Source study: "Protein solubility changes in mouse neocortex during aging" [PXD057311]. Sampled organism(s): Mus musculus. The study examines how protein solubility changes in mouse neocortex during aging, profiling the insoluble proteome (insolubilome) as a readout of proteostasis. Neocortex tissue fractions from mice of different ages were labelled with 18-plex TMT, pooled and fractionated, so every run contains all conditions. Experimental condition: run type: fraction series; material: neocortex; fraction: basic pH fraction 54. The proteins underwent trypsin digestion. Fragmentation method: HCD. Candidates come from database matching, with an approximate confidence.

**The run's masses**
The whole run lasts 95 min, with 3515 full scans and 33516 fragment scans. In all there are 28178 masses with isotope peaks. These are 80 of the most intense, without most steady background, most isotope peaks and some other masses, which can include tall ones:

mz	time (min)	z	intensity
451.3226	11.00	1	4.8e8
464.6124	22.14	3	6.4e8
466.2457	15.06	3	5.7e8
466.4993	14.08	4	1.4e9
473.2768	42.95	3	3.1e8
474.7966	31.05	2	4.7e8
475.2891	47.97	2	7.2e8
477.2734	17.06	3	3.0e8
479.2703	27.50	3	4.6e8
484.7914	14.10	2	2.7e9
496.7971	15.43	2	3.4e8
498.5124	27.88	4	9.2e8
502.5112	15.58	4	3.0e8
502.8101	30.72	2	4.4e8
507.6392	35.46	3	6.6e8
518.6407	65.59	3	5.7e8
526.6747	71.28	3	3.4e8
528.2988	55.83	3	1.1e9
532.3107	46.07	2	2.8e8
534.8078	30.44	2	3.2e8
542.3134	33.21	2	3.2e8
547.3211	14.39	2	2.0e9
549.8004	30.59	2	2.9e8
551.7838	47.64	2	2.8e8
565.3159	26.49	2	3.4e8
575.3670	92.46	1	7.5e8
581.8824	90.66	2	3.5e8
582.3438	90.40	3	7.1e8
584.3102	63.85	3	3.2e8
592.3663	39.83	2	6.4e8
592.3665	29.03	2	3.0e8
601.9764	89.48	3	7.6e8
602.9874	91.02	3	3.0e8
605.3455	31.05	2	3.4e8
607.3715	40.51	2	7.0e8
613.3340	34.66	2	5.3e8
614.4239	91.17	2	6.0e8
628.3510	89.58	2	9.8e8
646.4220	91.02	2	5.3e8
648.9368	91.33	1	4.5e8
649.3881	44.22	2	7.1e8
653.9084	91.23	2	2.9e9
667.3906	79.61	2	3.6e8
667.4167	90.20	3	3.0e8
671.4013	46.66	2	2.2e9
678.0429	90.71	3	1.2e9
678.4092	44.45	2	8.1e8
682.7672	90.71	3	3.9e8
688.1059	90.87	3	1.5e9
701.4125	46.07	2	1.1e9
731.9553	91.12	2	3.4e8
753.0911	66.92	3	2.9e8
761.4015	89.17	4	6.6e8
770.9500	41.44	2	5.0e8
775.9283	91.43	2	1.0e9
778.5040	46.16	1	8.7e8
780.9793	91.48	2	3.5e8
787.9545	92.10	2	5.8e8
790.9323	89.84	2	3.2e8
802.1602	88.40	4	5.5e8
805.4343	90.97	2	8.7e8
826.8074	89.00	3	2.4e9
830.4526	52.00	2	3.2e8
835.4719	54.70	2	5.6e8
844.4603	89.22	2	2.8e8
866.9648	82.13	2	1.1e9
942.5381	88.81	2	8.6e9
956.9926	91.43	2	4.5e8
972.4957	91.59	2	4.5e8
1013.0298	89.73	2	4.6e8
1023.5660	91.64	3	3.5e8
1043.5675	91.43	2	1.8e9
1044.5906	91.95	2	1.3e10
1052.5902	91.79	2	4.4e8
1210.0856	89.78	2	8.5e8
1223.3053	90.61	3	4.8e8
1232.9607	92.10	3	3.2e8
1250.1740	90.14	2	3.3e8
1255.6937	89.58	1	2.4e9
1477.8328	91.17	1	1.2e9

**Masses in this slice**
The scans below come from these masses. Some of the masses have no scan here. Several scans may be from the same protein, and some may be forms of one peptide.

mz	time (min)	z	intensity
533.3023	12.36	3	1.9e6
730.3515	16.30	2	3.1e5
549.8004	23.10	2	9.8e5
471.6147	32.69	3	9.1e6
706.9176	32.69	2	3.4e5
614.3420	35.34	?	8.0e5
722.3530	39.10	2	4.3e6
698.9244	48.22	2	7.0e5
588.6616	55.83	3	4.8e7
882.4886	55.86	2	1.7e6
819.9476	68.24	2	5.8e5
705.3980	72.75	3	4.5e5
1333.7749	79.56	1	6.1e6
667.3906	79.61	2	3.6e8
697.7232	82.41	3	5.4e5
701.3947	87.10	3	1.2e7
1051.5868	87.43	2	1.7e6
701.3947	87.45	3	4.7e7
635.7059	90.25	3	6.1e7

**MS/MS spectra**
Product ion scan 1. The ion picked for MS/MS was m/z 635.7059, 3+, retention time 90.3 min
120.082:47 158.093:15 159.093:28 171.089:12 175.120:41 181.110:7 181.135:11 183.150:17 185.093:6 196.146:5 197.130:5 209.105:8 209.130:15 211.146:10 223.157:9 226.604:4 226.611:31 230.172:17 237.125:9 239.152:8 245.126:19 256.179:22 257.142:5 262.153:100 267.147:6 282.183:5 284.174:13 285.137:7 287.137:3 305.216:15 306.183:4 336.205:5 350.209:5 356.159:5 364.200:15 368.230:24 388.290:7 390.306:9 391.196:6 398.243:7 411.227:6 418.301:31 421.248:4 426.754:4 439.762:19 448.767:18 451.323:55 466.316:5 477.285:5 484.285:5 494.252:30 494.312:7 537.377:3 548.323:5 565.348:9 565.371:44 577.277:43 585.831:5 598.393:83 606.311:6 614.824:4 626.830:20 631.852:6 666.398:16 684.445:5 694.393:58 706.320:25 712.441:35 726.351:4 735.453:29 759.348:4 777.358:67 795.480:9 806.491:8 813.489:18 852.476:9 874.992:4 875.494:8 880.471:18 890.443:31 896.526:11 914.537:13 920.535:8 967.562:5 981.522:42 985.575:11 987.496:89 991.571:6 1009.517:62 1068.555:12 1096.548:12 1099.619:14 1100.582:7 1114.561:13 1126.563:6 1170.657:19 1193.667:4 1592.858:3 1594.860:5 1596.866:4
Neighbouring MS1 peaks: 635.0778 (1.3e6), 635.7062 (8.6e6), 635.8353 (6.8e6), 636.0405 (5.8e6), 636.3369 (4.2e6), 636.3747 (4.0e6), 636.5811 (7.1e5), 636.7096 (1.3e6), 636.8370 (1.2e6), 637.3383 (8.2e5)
Possible sequences:
1. (tmtpro)-LFFTTANAHFK(tmtpro) [secure, 99%]
Identified fragments: 598.393 y2, 451.323 y1, 120.082 imm F, 565.371 b2, 712.441 b3, 418.301 b1, 735.453 y3, 368.230 y3++, 1170.657 b8, 813.489 b4, 305.216 intact tag, 1099.619 b7, 914.537 b5, 896.526 b5-H2O, 985.575 b6, 390.306 a1, 795.480 b4-H2O, 920.535 y5, 806.491 y4, 991.571 y6, 967.562 b6-H2O, 684.445 a3, 1193.667 y8, 537.377 a2, 287.137 TAN internal

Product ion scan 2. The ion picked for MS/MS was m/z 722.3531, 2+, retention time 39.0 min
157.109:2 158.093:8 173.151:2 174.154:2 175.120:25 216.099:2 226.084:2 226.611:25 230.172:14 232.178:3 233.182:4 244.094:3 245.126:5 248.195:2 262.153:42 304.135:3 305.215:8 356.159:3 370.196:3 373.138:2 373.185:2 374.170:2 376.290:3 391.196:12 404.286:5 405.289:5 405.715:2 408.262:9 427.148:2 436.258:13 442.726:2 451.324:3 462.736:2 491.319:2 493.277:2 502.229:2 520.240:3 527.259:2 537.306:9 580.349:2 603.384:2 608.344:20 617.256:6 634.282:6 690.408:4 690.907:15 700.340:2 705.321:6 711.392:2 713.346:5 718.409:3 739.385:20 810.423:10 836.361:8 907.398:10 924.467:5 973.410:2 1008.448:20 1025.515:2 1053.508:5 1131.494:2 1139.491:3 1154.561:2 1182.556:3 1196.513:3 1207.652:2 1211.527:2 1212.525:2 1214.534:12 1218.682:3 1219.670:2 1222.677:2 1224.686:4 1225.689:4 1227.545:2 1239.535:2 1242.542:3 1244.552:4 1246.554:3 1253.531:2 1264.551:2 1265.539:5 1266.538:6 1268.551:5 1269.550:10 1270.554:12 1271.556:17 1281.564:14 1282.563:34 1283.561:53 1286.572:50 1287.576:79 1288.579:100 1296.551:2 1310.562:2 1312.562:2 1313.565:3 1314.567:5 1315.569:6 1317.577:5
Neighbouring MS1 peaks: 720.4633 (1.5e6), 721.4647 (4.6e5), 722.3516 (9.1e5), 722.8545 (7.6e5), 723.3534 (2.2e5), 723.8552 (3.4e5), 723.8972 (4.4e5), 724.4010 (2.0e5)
Possible sequences:
1. (tmtpro)-MTAMANEESR [secure, 99%]
Identified fragments: 262.153 y2, 175.120 y1, 1008.448 y9, 608.344 b3, 739.385 b4, 436.258 b1, 391.196 y3, 907.398 y8, 810.423 b5, 408.262 a1, 537.306 b2, 305.215 intact tag, 158.093 y1-NH3, 836.361 y7, 617.256 y5-NH3, 705.321 y6, 634.282 y5, 245.126 y2-NH3, 713.346 precursor-H2O++, 1053.508 b7, 924.467 b6, 520.240 y4, 1182.556 b8, 304.135 TAM internal, 374.170 y3-NH3, 580.349 a3, 502.229 y4-H2O, 373.185 y3-H2O, 1025.515 a7, 157.109 y1-H2O, 1154.561 a8, 711.392 a4, 373.138 NEE internal

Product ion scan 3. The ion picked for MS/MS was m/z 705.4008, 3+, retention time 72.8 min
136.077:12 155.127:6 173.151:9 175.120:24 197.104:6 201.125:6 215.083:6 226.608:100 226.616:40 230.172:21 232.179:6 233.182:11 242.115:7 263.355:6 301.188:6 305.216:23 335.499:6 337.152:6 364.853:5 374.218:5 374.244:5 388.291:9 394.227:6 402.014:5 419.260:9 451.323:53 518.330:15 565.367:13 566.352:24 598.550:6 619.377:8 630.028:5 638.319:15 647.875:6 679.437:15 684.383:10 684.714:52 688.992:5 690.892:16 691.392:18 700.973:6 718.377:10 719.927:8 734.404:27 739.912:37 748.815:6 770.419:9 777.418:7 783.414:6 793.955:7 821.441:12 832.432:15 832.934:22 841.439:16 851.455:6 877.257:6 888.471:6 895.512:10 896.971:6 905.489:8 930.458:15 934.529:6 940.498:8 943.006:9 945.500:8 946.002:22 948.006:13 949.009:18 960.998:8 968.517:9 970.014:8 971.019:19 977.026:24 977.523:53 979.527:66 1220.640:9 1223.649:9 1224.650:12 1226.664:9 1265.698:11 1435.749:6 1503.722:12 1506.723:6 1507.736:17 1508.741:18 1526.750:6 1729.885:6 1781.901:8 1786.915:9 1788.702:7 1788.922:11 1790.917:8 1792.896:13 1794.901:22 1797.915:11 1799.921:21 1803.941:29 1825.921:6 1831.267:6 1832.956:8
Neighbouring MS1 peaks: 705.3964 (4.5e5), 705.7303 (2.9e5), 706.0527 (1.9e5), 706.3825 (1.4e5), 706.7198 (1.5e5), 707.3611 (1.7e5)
Possible sequences:
1. (tmtpro)-NVTDSLRESEIDK(tmtpro) [probable, 90%]
Identified fragments: 451.323 y1, 734.404 b4, 566.352 y2, 305.216 intact tag, 832.934 b12++ iso1, 691.392 y9++ iso1, 690.892 y9++, 518.330 b2, 832.432 b12++, 679.437 y3, 821.441 b5, 718.377 b10++, 895.512 y5, 419.260 b1, 619.377 b3, 934.529 b6, 1435.749 b10

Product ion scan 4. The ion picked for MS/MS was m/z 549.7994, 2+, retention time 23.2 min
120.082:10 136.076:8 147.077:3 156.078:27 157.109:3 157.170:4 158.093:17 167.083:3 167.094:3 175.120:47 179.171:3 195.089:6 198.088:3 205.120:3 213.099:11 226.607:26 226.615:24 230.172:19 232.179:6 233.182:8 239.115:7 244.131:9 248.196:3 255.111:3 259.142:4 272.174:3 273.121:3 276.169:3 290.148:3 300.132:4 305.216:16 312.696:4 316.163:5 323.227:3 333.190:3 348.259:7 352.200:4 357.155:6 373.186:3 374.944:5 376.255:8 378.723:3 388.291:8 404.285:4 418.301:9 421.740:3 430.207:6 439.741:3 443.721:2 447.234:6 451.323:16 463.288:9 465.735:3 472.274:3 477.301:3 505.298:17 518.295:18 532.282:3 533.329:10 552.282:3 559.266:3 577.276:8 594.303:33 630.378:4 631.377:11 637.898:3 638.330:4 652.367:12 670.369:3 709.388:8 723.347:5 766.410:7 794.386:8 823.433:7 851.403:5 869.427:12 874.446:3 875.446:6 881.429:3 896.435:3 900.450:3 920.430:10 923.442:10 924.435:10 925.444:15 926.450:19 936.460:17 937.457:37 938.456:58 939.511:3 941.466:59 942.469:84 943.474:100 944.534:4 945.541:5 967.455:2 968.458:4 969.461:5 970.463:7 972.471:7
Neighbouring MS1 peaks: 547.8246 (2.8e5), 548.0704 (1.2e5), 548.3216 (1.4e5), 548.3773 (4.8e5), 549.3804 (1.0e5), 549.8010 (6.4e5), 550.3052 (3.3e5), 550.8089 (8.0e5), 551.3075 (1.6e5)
Possible sequences:
1. (tmtpro)-AEFGGGTR [secure, 99%]
Identified fragments: 175.120 y1, 594.303 y6, 505.298 b2, 158.093 y1-NH3, 305.216 intact tag, 652.367 b3, 120.082 imm F, 376.255 b1, 709.388 b4, 577.276 y6-NH3, 766.410 b5, 823.433 b6, 348.259 a1, 430.207 y5-NH3, 447.234 y5, 723.347 y7, 316.163 y3-NH3, 259.142 y2-NH3, 373.186 y4-NH3, 333.190 y3, 477.301 a2, 276.169 y2, 273.121 GGGT internal, 157.109 y1-H2O

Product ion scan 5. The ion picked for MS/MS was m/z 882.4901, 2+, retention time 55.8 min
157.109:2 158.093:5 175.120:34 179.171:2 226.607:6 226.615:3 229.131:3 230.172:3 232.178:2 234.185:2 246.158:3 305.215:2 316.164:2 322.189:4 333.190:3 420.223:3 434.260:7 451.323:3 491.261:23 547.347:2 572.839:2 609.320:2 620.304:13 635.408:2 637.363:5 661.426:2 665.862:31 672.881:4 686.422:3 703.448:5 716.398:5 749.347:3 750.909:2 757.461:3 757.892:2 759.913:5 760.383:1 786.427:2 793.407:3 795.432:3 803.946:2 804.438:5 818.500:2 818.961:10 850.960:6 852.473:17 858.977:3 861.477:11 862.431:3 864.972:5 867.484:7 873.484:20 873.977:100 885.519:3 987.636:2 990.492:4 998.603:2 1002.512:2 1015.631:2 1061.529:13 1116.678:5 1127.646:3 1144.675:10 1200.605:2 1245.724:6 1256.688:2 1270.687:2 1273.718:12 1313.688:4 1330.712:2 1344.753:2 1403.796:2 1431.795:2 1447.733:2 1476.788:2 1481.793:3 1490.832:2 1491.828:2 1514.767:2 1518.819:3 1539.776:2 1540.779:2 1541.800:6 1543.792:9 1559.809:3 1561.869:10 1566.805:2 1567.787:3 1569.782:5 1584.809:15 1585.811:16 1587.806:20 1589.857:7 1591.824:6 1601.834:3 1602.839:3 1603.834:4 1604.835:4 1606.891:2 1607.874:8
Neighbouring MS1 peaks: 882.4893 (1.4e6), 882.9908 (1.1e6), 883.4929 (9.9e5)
Possible sequences:
1. (tmtpro)-ELRAQLEEASSAR [secure, 99%]
Identified fragments: 873.977 precursor-NH3++, 175.120 y1, 665.862 y12++, 491.261 y5, 873.484 precursor-H2O++, 620.304 y6, 1061.529 y10, 1273.718 b8, 1561.869 a12, 1144.675 b7, 1589.857 b12, 434.260 b1, 1245.724 a8, 703.448 b3, 759.913 b11++, 158.093 y1-NH3, 716.398 b10++, 1116.678 a7, 637.363 b8++, 1313.688 y12-NH3, 990.492 y9, 672.881 b9++, 862.431 y8, 229.131 y2-NH3, 885.519 b5-NH3, 795.432 b12++, 1518.819 b11, 246.158 y2, 333.190 y3, 749.347 y7, 686.422 b3-NH3, 1127.646 b7-NH3, 420.223 y4, 757.461 b4-NH3, 1344.753 b9, 750.909 b11-H2O++, 998.603 b6-NH3, 786.427 b12-H2O++, 987.636 a6, 1431.795 b10, 1330.712 y12, 305.215 intact tag, 1491.828 a11 iso1, 1490.832 a11, 547.347 b2, 1403.796 a10, 157.109 y1-H2O, 316.164 y3-NH3, 1200.605 y11-NH3, 1015.631 b6, 609.320 y11++, 1256.688 b8-NH3, 572.839 b7++

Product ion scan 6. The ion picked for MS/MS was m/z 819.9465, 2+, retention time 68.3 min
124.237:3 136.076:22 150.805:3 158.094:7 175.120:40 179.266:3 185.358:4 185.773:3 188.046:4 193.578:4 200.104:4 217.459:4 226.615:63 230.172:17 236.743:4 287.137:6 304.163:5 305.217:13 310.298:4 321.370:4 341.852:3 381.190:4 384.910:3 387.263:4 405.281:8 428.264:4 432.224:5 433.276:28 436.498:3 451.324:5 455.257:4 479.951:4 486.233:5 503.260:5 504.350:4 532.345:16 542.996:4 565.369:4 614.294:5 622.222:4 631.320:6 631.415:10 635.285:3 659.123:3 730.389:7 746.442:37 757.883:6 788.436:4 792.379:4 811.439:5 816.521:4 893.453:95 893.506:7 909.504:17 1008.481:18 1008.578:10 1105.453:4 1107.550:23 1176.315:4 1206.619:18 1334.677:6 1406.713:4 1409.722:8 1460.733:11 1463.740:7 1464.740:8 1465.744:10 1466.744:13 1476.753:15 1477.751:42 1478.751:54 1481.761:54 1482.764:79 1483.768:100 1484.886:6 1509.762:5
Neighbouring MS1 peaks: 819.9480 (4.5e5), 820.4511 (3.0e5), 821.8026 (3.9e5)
Possible sequences:
1. (tmtpro)-QVVDYVQAQER [secure, 99%]
Identified fragments: 893.453 y7, 175.120 y1, 746.442 b4, 433.276 b1, 1107.550 y9, 136.076 imm Y, 1206.619 y10, 1008.481 y8, 909.504 b5, 532.345 b2, 305.217 intact tag, 631.415 b3, 1008.578 b6, 405.281 a1, 158.094 y1-NH3, 730.389 y6, 631.320 y5, 287.137 y2-NH3, 614.294 y5-NH3, 811.439 precursor-NH3++, 486.233 y4-NH3, 304.163 y2, 432.224 y3, 503.260 y4, 504.350 a2

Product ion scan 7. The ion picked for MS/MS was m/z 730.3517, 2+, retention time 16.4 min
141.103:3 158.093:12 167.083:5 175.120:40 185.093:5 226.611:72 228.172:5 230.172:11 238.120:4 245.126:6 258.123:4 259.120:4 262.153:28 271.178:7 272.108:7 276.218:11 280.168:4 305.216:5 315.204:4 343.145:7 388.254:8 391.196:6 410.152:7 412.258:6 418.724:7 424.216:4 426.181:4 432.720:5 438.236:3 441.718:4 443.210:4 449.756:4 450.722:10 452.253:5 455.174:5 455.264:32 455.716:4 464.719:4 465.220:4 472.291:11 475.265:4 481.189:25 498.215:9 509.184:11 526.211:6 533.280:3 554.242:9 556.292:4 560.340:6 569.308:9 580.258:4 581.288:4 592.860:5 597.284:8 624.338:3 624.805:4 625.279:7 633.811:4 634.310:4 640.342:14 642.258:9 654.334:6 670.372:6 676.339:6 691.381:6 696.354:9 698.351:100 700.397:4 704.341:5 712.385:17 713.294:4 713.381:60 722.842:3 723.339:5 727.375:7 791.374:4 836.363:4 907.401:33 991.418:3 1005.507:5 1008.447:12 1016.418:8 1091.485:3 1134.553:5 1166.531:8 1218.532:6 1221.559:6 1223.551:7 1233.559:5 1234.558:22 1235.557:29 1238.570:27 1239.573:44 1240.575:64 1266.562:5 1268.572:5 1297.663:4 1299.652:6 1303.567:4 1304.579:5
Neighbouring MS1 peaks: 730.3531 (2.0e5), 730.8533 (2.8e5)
Relative to scan 2, this peptide measures about 16.00 Da heavier. Recurring here: scan 2's y1, y2, y3, y7, y8 and y9. Shifted by that mass: that scan's b1 to 452.253, b3 to 624.338.
Possible sequences:
1. (tmtpro)-M(ox)TAMANEESR [probable, 90%]
Identified fragments: 698.351 precursor-CH4SO++, 175.120 y1, 907.401 y8, 262.153 y2, 1008.447 y9, 158.093 y1-NH3, 691.381 b4-CH4SO, 245.126 y2-NH3, 391.196 y3, 560.340 b3-CH4SO, 1005.507 b7-CH4SO, 452.253 b1, 305.216 intact tag, 1134.553 b8-CH4SO, 836.363 y7, 991.418 y9-NH3, 624.338 b3

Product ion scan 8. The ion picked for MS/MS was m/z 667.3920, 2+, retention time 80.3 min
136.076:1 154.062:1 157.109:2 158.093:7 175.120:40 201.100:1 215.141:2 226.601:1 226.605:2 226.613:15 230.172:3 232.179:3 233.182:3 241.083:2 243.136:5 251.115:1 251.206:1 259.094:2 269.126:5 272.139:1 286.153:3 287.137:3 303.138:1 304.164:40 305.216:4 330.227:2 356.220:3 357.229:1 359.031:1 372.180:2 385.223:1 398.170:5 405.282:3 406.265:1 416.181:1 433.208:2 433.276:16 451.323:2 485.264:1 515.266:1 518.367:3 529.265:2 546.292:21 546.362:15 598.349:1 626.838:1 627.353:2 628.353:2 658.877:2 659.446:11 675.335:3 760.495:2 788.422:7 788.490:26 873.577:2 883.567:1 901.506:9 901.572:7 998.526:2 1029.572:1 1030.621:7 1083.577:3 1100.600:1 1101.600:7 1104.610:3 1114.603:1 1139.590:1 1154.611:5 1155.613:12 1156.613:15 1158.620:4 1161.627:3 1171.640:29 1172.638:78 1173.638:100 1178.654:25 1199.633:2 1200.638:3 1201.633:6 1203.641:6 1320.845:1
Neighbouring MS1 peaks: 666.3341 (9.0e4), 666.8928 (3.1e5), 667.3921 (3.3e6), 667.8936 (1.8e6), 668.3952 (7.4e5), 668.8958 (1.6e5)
Possible sequences:
1. (tmtpro)-QILELEER [secure, 99%]
Identified fragments: 175.120 y1, 304.164 y2, 788.490 b4, 546.292 y4, 433.276 b1, 546.362 b2, 659.446 b3, 901.506 y7, 788.422 y6, 901.572 b5, 158.093 y1-NH3, 1030.621 b6, 305.216 intact tag, 518.367 a2, 356.220 ILE internal, 675.335 y5, 286.153 y2-H2O, 405.282 a1, 287.137 y2-NH3, 760.495 a4, 372.180 ELE internal, 433.208 y3, 658.877 precursor-NH3++, 873.577 a5, 157.109 y1-H2O, 529.265 y4-NH3, 485.264 LELE internal, 416.181 y3-NH3, 883.567 b5-H2O

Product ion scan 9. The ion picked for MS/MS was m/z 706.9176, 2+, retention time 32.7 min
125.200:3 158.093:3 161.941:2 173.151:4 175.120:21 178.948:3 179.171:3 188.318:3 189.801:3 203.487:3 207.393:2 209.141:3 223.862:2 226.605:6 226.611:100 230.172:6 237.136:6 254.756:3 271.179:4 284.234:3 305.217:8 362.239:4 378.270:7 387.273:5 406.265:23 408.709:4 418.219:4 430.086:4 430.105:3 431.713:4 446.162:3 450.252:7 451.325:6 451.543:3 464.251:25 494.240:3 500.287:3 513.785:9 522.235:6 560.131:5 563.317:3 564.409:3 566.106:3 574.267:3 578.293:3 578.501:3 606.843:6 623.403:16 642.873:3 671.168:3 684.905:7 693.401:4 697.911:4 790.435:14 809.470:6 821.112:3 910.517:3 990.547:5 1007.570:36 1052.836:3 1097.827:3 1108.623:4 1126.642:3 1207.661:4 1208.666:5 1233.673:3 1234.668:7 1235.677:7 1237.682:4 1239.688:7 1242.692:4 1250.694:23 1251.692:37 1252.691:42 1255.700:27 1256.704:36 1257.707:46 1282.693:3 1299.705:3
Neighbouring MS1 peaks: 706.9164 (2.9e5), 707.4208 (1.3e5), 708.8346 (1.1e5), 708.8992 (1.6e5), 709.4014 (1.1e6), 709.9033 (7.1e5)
Possible sequences:
1. (tmtpro)-TPTGEHVVLR [secure, 99%]
Identified fragments: 1007.570 y9, 464.251 b6++, 406.265 b1, 175.120 y1, 623.403 y5, 790.435 b5, 513.785 b7++, 305.217 intact tag, 378.270 a1, 809.470 y7, 522.235 PTGEH internal, 387.273 y3, 990.547 y9-NH3, 271.179 y2-NH3, 697.911 precursor-H2O++, 910.517 y8, 563.317 b8++, 158.093 y1-NH3

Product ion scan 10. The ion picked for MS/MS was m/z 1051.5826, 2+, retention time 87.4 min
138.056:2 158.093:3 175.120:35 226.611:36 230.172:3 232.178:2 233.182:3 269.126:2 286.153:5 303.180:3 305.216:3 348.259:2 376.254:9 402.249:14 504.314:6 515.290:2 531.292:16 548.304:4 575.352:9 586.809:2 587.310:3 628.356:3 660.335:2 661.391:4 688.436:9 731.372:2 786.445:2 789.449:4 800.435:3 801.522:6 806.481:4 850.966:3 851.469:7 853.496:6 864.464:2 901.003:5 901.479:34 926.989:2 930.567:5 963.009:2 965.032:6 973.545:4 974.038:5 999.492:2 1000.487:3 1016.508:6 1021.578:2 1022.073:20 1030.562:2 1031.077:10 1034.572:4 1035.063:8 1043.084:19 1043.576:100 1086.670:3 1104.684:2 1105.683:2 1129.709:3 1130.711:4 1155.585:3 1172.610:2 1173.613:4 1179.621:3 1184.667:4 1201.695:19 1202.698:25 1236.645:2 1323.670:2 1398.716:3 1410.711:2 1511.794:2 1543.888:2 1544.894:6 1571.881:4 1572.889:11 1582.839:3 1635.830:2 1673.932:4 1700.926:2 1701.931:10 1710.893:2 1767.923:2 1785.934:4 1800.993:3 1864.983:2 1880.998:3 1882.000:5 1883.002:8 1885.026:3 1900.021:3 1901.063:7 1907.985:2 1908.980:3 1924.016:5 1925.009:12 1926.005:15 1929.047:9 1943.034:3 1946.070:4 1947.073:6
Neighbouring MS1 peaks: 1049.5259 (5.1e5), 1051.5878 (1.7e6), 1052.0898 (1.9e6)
Possible sequences:
1. (tmtpro)-AQALLERDGLAEEVQR [probable, 90%]
Identified fragments: 175.120 y1, 901.479 y8, 1202.698 b8 iso1, 1201.695 b8, 531.292 y4, 402.249 y3, 688.436 b4, 376.254 b1, 575.352 b3, 504.314 b2, 801.522 b5, 1016.508 y9, 930.567 b6, 286.153 y2-NH3, 1184.667 b8-NH3, 1571.881 b12, 850.966 b13++, 1086.670 b7, 305.216 intact tag, 1155.585 y10-NH3, 303.180 y2, 158.093 y1-NH3, 587.310 y10++ iso1, 348.259 a1, 1700.926 b13, 731.372 y6, 586.809 y10++, 786.445 b12++, 660.335 y5, 1543.888 a12, 1172.610 y10

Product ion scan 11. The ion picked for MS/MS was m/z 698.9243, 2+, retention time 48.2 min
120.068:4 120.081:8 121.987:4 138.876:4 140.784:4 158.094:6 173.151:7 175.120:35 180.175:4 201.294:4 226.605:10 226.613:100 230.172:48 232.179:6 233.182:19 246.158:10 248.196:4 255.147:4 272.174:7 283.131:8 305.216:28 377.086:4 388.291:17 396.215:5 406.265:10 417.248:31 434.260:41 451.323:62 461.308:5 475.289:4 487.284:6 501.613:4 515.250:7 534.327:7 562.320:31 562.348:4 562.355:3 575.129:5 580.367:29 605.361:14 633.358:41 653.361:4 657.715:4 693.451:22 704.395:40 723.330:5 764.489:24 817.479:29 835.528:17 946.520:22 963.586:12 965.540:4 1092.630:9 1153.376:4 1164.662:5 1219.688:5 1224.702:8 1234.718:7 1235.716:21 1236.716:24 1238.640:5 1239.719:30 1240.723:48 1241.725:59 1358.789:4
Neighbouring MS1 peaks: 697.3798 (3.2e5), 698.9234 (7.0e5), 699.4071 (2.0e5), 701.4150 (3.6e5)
Possible sequences:
1. (tmtpro)-EQAALEK(tmtpro) [secure, 99%]
Identified fragments: 451.323 y1, 434.260 b1, 633.358 b3, 704.395 b4, 562.320 b2, 817.479 b5, 580.367 y2, 305.216 intact tag, 764.489 y4, 693.451 y3, 946.520 b6, 835.528 y5, 605.361 a3, 963.586 y6, 406.265 a1, 534.327 a2, 562.355 y2-H2O

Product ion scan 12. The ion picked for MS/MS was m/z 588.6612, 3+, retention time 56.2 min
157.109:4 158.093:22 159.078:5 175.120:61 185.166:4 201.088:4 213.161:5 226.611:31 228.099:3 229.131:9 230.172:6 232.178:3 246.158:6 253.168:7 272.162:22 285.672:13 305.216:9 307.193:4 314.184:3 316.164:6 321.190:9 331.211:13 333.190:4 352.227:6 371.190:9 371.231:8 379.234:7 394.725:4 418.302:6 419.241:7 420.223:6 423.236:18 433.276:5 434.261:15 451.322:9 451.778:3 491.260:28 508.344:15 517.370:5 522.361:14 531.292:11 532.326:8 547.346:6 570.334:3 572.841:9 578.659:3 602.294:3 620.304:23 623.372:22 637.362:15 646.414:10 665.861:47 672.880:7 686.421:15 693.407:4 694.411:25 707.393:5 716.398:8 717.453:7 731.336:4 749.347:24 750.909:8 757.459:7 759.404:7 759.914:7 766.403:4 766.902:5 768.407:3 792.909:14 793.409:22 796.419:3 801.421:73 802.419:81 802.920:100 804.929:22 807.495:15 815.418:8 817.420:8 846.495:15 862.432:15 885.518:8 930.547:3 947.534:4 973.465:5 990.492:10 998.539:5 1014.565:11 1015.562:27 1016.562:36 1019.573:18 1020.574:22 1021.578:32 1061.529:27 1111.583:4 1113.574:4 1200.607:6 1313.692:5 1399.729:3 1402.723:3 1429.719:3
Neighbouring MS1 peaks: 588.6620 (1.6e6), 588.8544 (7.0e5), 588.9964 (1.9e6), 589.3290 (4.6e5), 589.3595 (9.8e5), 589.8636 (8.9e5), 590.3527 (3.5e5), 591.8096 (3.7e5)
The same neutral mass as scan 5, in a different charge state and at about the same time. Shared peaks include that scan's y4, y5, y6, y7, y8, y9, y10 and y12++.
Possible sequences:
1. (tmtpro)-ELRAQLEEASSAR [secure, 99%]
Identified fragments: 175.120 y1, 665.861 y12++, 491.260 y5, 1061.529 y10, 749.347 y7, 620.304 y6, 158.093 y1-NH3, 434.261 b1, 686.421 b3-NH3, 862.432 y8, 637.362 b8++, 990.492 y9, 229.131 y2-NH3, 572.841 b7++, 305.216 intact tag, 716.398 b10++, 750.909 b11-H2O++, 885.518 b5-NH3, 757.459 b4-NH3, 379.234 b4-NH3++, 672.880 b9++, 759.914 b11++, 316.164 y3-NH3, 1200.607 y11-NH3, 420.223 y4, 352.227 b3++, 547.346 b2, 246.158 y2, 973.465 y9-NH3, 707.393 b10-H2O++, 1313.692 y12-NH3, 333.190 y3, 731.336 y7-H2O, 157.109 y1-H2O, 602.294 y6-H2O, 451.778 b5++

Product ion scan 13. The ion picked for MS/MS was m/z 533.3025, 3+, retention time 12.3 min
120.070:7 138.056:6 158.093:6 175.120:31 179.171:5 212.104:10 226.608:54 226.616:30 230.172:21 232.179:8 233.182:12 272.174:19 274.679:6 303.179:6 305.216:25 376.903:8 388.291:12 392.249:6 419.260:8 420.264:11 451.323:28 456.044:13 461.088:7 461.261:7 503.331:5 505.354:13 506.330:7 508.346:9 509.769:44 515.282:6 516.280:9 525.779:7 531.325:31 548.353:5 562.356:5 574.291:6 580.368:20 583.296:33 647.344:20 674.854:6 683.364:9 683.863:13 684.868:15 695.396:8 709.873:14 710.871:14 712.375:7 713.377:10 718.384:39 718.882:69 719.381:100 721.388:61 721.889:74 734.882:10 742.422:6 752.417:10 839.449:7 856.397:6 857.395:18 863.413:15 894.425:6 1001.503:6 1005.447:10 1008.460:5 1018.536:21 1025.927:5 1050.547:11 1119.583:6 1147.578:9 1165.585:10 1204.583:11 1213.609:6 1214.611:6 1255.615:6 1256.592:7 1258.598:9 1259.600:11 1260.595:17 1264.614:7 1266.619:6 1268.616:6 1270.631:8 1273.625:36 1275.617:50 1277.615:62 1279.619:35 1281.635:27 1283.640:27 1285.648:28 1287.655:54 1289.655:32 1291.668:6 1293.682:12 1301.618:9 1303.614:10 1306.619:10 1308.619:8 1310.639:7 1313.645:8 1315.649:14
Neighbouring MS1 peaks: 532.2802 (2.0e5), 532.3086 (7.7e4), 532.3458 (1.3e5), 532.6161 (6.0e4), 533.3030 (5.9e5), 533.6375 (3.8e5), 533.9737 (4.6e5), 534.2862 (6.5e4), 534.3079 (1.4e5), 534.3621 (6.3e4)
Possible sequences:
1. (tmtpro)-SRPNSGDEK(tmtpro) [probable, 90%]
Identified fragments: 509.769 b7++, 531.325 b2-NH3, 451.323 y1, 305.216 intact tag, 1018.536 b7, 580.368 y2, 1050.547 y7, 752.417 y4, 1147.578 b8, 695.396 y3, 525.779 y7++, 839.449 y5, 392.249 b1, 1001.503 b7-NH3, 274.679 b2++, 574.291 b8++, 742.422 b4-NH3, 1119.583 a8, 548.353 b2, 562.356 y2-H2O

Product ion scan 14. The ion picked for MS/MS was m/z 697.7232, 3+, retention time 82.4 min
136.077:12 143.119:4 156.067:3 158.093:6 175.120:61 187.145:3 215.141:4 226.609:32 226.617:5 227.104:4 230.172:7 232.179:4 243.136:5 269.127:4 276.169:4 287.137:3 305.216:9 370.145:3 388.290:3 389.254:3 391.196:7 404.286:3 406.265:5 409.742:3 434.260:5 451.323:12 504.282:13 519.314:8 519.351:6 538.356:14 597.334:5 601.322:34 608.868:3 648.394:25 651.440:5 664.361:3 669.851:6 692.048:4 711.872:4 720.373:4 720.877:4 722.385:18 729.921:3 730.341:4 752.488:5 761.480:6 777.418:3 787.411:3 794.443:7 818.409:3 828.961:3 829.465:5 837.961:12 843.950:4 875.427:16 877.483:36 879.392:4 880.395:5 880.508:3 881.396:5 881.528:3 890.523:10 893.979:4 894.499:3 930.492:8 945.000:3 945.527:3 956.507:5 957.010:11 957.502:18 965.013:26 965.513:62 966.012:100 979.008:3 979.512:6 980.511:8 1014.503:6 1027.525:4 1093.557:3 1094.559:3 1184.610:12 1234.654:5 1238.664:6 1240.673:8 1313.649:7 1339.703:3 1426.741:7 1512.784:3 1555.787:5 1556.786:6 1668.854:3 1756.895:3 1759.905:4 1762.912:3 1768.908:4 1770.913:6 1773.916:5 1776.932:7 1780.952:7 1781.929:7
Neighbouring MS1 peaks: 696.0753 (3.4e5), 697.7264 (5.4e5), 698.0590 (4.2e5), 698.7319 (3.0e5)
Possible sequences:
1. (tmtpro)-TIEIEGLRGANESLER [secure, 99%]
Identified fragments: 175.120 y1, 601.322 y11++, 648.394 b3, 722.385 y13++, 875.427 y8, 504.282 y4, 1184.610 y11-NH3, 837.961 b13++, 890.523 b5, 305.216 intact tag, 1426.741 y13-NH3, 1313.649 y12-NH3, 794.443 b12++, 519.351 b2, 1556.786 y14-NH3 iso1, 761.480 b4, 158.093 y1-NH3, 1014.503 y9-NH3, 406.265 b1, 829.465 b13-H2O++ iso1, 1555.787 y14-NH3, 730.341 y6-NH3, 692.048 precursor-NH3+++, 729.921 b11++, 818.409 y7, 287.137 y2-NH3, 828.961 b13-H2O++, 608.868 b8++, 894.499 b14++, 1668.854 y15-NH3

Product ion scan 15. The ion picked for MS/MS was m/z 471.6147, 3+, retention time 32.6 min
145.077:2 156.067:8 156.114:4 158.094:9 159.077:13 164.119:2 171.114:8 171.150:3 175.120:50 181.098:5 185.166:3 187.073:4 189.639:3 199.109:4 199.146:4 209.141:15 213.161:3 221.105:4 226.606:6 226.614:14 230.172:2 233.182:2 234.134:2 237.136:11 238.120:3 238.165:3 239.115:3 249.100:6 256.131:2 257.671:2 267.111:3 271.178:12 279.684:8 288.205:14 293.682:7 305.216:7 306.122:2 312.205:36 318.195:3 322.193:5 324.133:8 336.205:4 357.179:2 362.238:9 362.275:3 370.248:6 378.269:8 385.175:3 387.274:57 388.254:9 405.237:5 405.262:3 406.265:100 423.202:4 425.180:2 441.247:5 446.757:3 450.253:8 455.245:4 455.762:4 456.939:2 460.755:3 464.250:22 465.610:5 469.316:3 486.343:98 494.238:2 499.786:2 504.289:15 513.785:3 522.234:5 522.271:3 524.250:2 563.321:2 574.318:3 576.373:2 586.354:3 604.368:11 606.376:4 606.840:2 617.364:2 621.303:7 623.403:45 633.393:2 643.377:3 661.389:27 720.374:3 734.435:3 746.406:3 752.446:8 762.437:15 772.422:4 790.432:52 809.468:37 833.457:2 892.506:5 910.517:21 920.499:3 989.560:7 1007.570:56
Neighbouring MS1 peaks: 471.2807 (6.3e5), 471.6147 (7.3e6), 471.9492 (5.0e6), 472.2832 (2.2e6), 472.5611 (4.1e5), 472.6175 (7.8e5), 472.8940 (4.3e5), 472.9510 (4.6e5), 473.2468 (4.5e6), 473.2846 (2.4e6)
The same neutral mass as scan 9, in a different charge state and at about the same time. Shared peaks include scan 9's b7++, b8++, y1, y3, y5, y7, y8 and y9.
Possible sequences:
1. (tmtpro)-TPTGEHVVLR [secure, 99%]
Identified fragments: 406.265 b1, 486.343 y4, 387.274 y3, 1007.570 y9, 790.432 b5, 175.120 y1, 623.403 y5, 809.468 y7, 312.205 y5++, 661.389 b4, 464.250 b6++, 910.517 y8, 762.437 a5, 504.289 y9++, 209.141 HV-CO internal, 288.205 y2, 159.077 TG internal, 271.178 y2-NH3, 237.136 HV internal, 604.368 b3, 158.094 y1-NH3, 378.269 a1, 752.446 y6, 324.133 GEH internal, 171.114 PT-CO internal, 305.216 intact tag, 989.560 y9-H2O, 621.303 PTGEHV internal, 370.248 y3-NH3, 249.100 EH-H2O internal, 405.237 y7++, 892.506 y8-H2O, 465.610 precursor-H2O+++, 181.098 PT-H2O internal, 522.234 PTGEH internal, 336.205 HVV internal, 772.422 b5-H2O, 199.146 VV internal, 199.109 PT internal, 187.073 GE internal, 606.376 y5-NH3, 455.245 b6-H2O++, 455.762 y8++, 423.202 GEHV internal, 267.111 EH internal, 385.175 PTGE internal, 185.166 VL-CO internal, 513.785 b7++, 171.150 VV-CO internal, 586.354 b3-H2O, 643.377 b4-H2O, 239.115 EH-CO internal, 238.120 PTG-H2O internal, 446.757 y8-H2O++, 469.316 y4-NH3, 213.161 VL internal, 734.435 y6-H2O, 633.393 a4, 256.131 PTG internal, 306.122 GEH-H2O internal, 576.373 a3, 425.180 TGEH internal, 563.321 b8++

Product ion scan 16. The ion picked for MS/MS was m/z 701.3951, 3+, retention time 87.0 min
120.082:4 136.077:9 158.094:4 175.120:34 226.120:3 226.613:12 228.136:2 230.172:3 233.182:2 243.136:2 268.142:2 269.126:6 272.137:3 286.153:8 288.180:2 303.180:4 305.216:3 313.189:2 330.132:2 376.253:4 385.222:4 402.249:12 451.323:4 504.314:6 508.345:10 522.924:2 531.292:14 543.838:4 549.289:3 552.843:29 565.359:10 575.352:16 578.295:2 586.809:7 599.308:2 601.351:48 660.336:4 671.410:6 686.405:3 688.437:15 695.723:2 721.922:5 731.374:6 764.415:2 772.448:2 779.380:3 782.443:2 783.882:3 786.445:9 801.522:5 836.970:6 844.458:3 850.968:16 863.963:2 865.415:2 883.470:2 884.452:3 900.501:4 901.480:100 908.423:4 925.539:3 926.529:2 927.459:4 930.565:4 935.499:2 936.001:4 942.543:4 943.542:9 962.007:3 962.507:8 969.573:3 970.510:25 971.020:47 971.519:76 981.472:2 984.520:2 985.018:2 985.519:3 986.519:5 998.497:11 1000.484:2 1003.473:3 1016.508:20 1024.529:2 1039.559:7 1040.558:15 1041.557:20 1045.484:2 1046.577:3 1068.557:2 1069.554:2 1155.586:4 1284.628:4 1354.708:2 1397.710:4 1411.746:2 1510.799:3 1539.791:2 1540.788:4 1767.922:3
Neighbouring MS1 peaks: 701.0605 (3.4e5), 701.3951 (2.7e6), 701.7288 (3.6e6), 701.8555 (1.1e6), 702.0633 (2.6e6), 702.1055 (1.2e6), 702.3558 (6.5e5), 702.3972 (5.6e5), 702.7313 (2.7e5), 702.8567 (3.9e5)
The same neutral mass as scan 10, at another charge and at about the same time. Shared peaks include that scan's y2, y3, y4, y5, y6, y8, y9 and y10++.
Possible sequences:
1. (tmtpro)-AQALLERDGLAEEVQR [secure, 99%]
Identified fragments: 901.480 y8, 601.351 b8++, 175.120 y1, 1016.508 y9, 850.968 b13++, 575.352 b3, 688.437 b4, 531.292 y4, 402.249 y3, 998.497 y9-H2O, 786.445 b12++, 286.153 y2-NH3, 586.809 y10++, 671.410 b4-NH3, 504.314 b2, 731.374 y6, 801.522 b5, 721.922 b11++, 660.336 y5, 158.094 y1-NH3, 900.501 b14++, 543.838 b7++, 1397.710 y12-NH3, 930.565 b6, 1284.628 y11-NH3, 303.180 y2, 1155.586 y10-NH3, 385.222 y3-NH3, 376.253 b1, 884.452 y8-NH3, 686.405 b10++, 1510.799 y13-NH3, 844.458 y7, 272.137 RD internal, 305.216 intact tag, 578.295 y10-NH3++, 330.132 AEE internal, 228.136 VQ internal, 695.723 precursor-NH3+++, 243.136 LE internal, 863.963 y15++, 764.415 y13++, 883.470 y8-H2O, 313.189 QAL internal

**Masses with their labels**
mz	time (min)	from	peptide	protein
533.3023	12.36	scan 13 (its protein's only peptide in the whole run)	(tmtpro)-SRPNSGDEK(tmtpro)	Glyr1 (rests on one peptide)
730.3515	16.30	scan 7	(tmtpro)-M(ox)TAMANEESR	Ccdc93
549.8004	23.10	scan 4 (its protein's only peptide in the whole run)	(tmtpro)-AEFGGGTR	Ano8 (rests on one peptide)
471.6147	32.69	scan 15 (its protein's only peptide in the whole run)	(tmtpro)-TPTGEHVVLR	Foxred1 (rests on one peptide)
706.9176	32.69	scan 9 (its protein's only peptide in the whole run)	(tmtpro)-TPTGEHVVLR	Foxred1 (rests on one peptide)
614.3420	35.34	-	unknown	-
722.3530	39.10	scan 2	(tmtpro)-MTAMANEESR	Ccdc93
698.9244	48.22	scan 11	(tmtpro)-EQAALEK(tmtpro)	Ccdc93
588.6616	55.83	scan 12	(tmtpro)-ELRAQLEEASSAR	Ina
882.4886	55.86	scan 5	(tmtpro)-ELRAQLEEASSAR	Ina
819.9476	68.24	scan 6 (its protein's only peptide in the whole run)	(tmtpro)-QVVDYVQAQER	Pml (rests on one peptide)
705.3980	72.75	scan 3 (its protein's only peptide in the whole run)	(tmtpro)-NVTDSLRESEIDK(tmtpro)	Osbpl11 (rests on one peptide)
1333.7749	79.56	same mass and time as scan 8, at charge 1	(tmtpro)-QILELEER	Ina
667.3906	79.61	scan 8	(tmtpro)-QILELEER	Ina
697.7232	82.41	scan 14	(tmtpro)-TIEIEGLRGANESLER	Ina
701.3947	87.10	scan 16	(tmtpro)-AQALLERDGLAEEVQR	Ina
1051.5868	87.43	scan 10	(tmtpro)-AQALLERDGLAEEVQR	Ina
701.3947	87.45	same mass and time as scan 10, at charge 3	(tmtpro)-AQALLERDGLAEEVQR	Ina
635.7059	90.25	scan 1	(tmtpro)-LFFTTANAHFK(tmtpro)	Dmxl2

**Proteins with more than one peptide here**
- Scans 2, 7 and 11: 2 peptides of Coiled-coil domain-containing protein 93 (Ccdc93, Q7TQK5). These scans cover residues 260-269 and 367-373 of its 629 residues.
- Scans 5, 8, 10, 12, 14 and 16: 4 peptides of Alpha-internexin (Ina, P46660). These scans cover residues 149-177 and 323-346 of its 501 residues.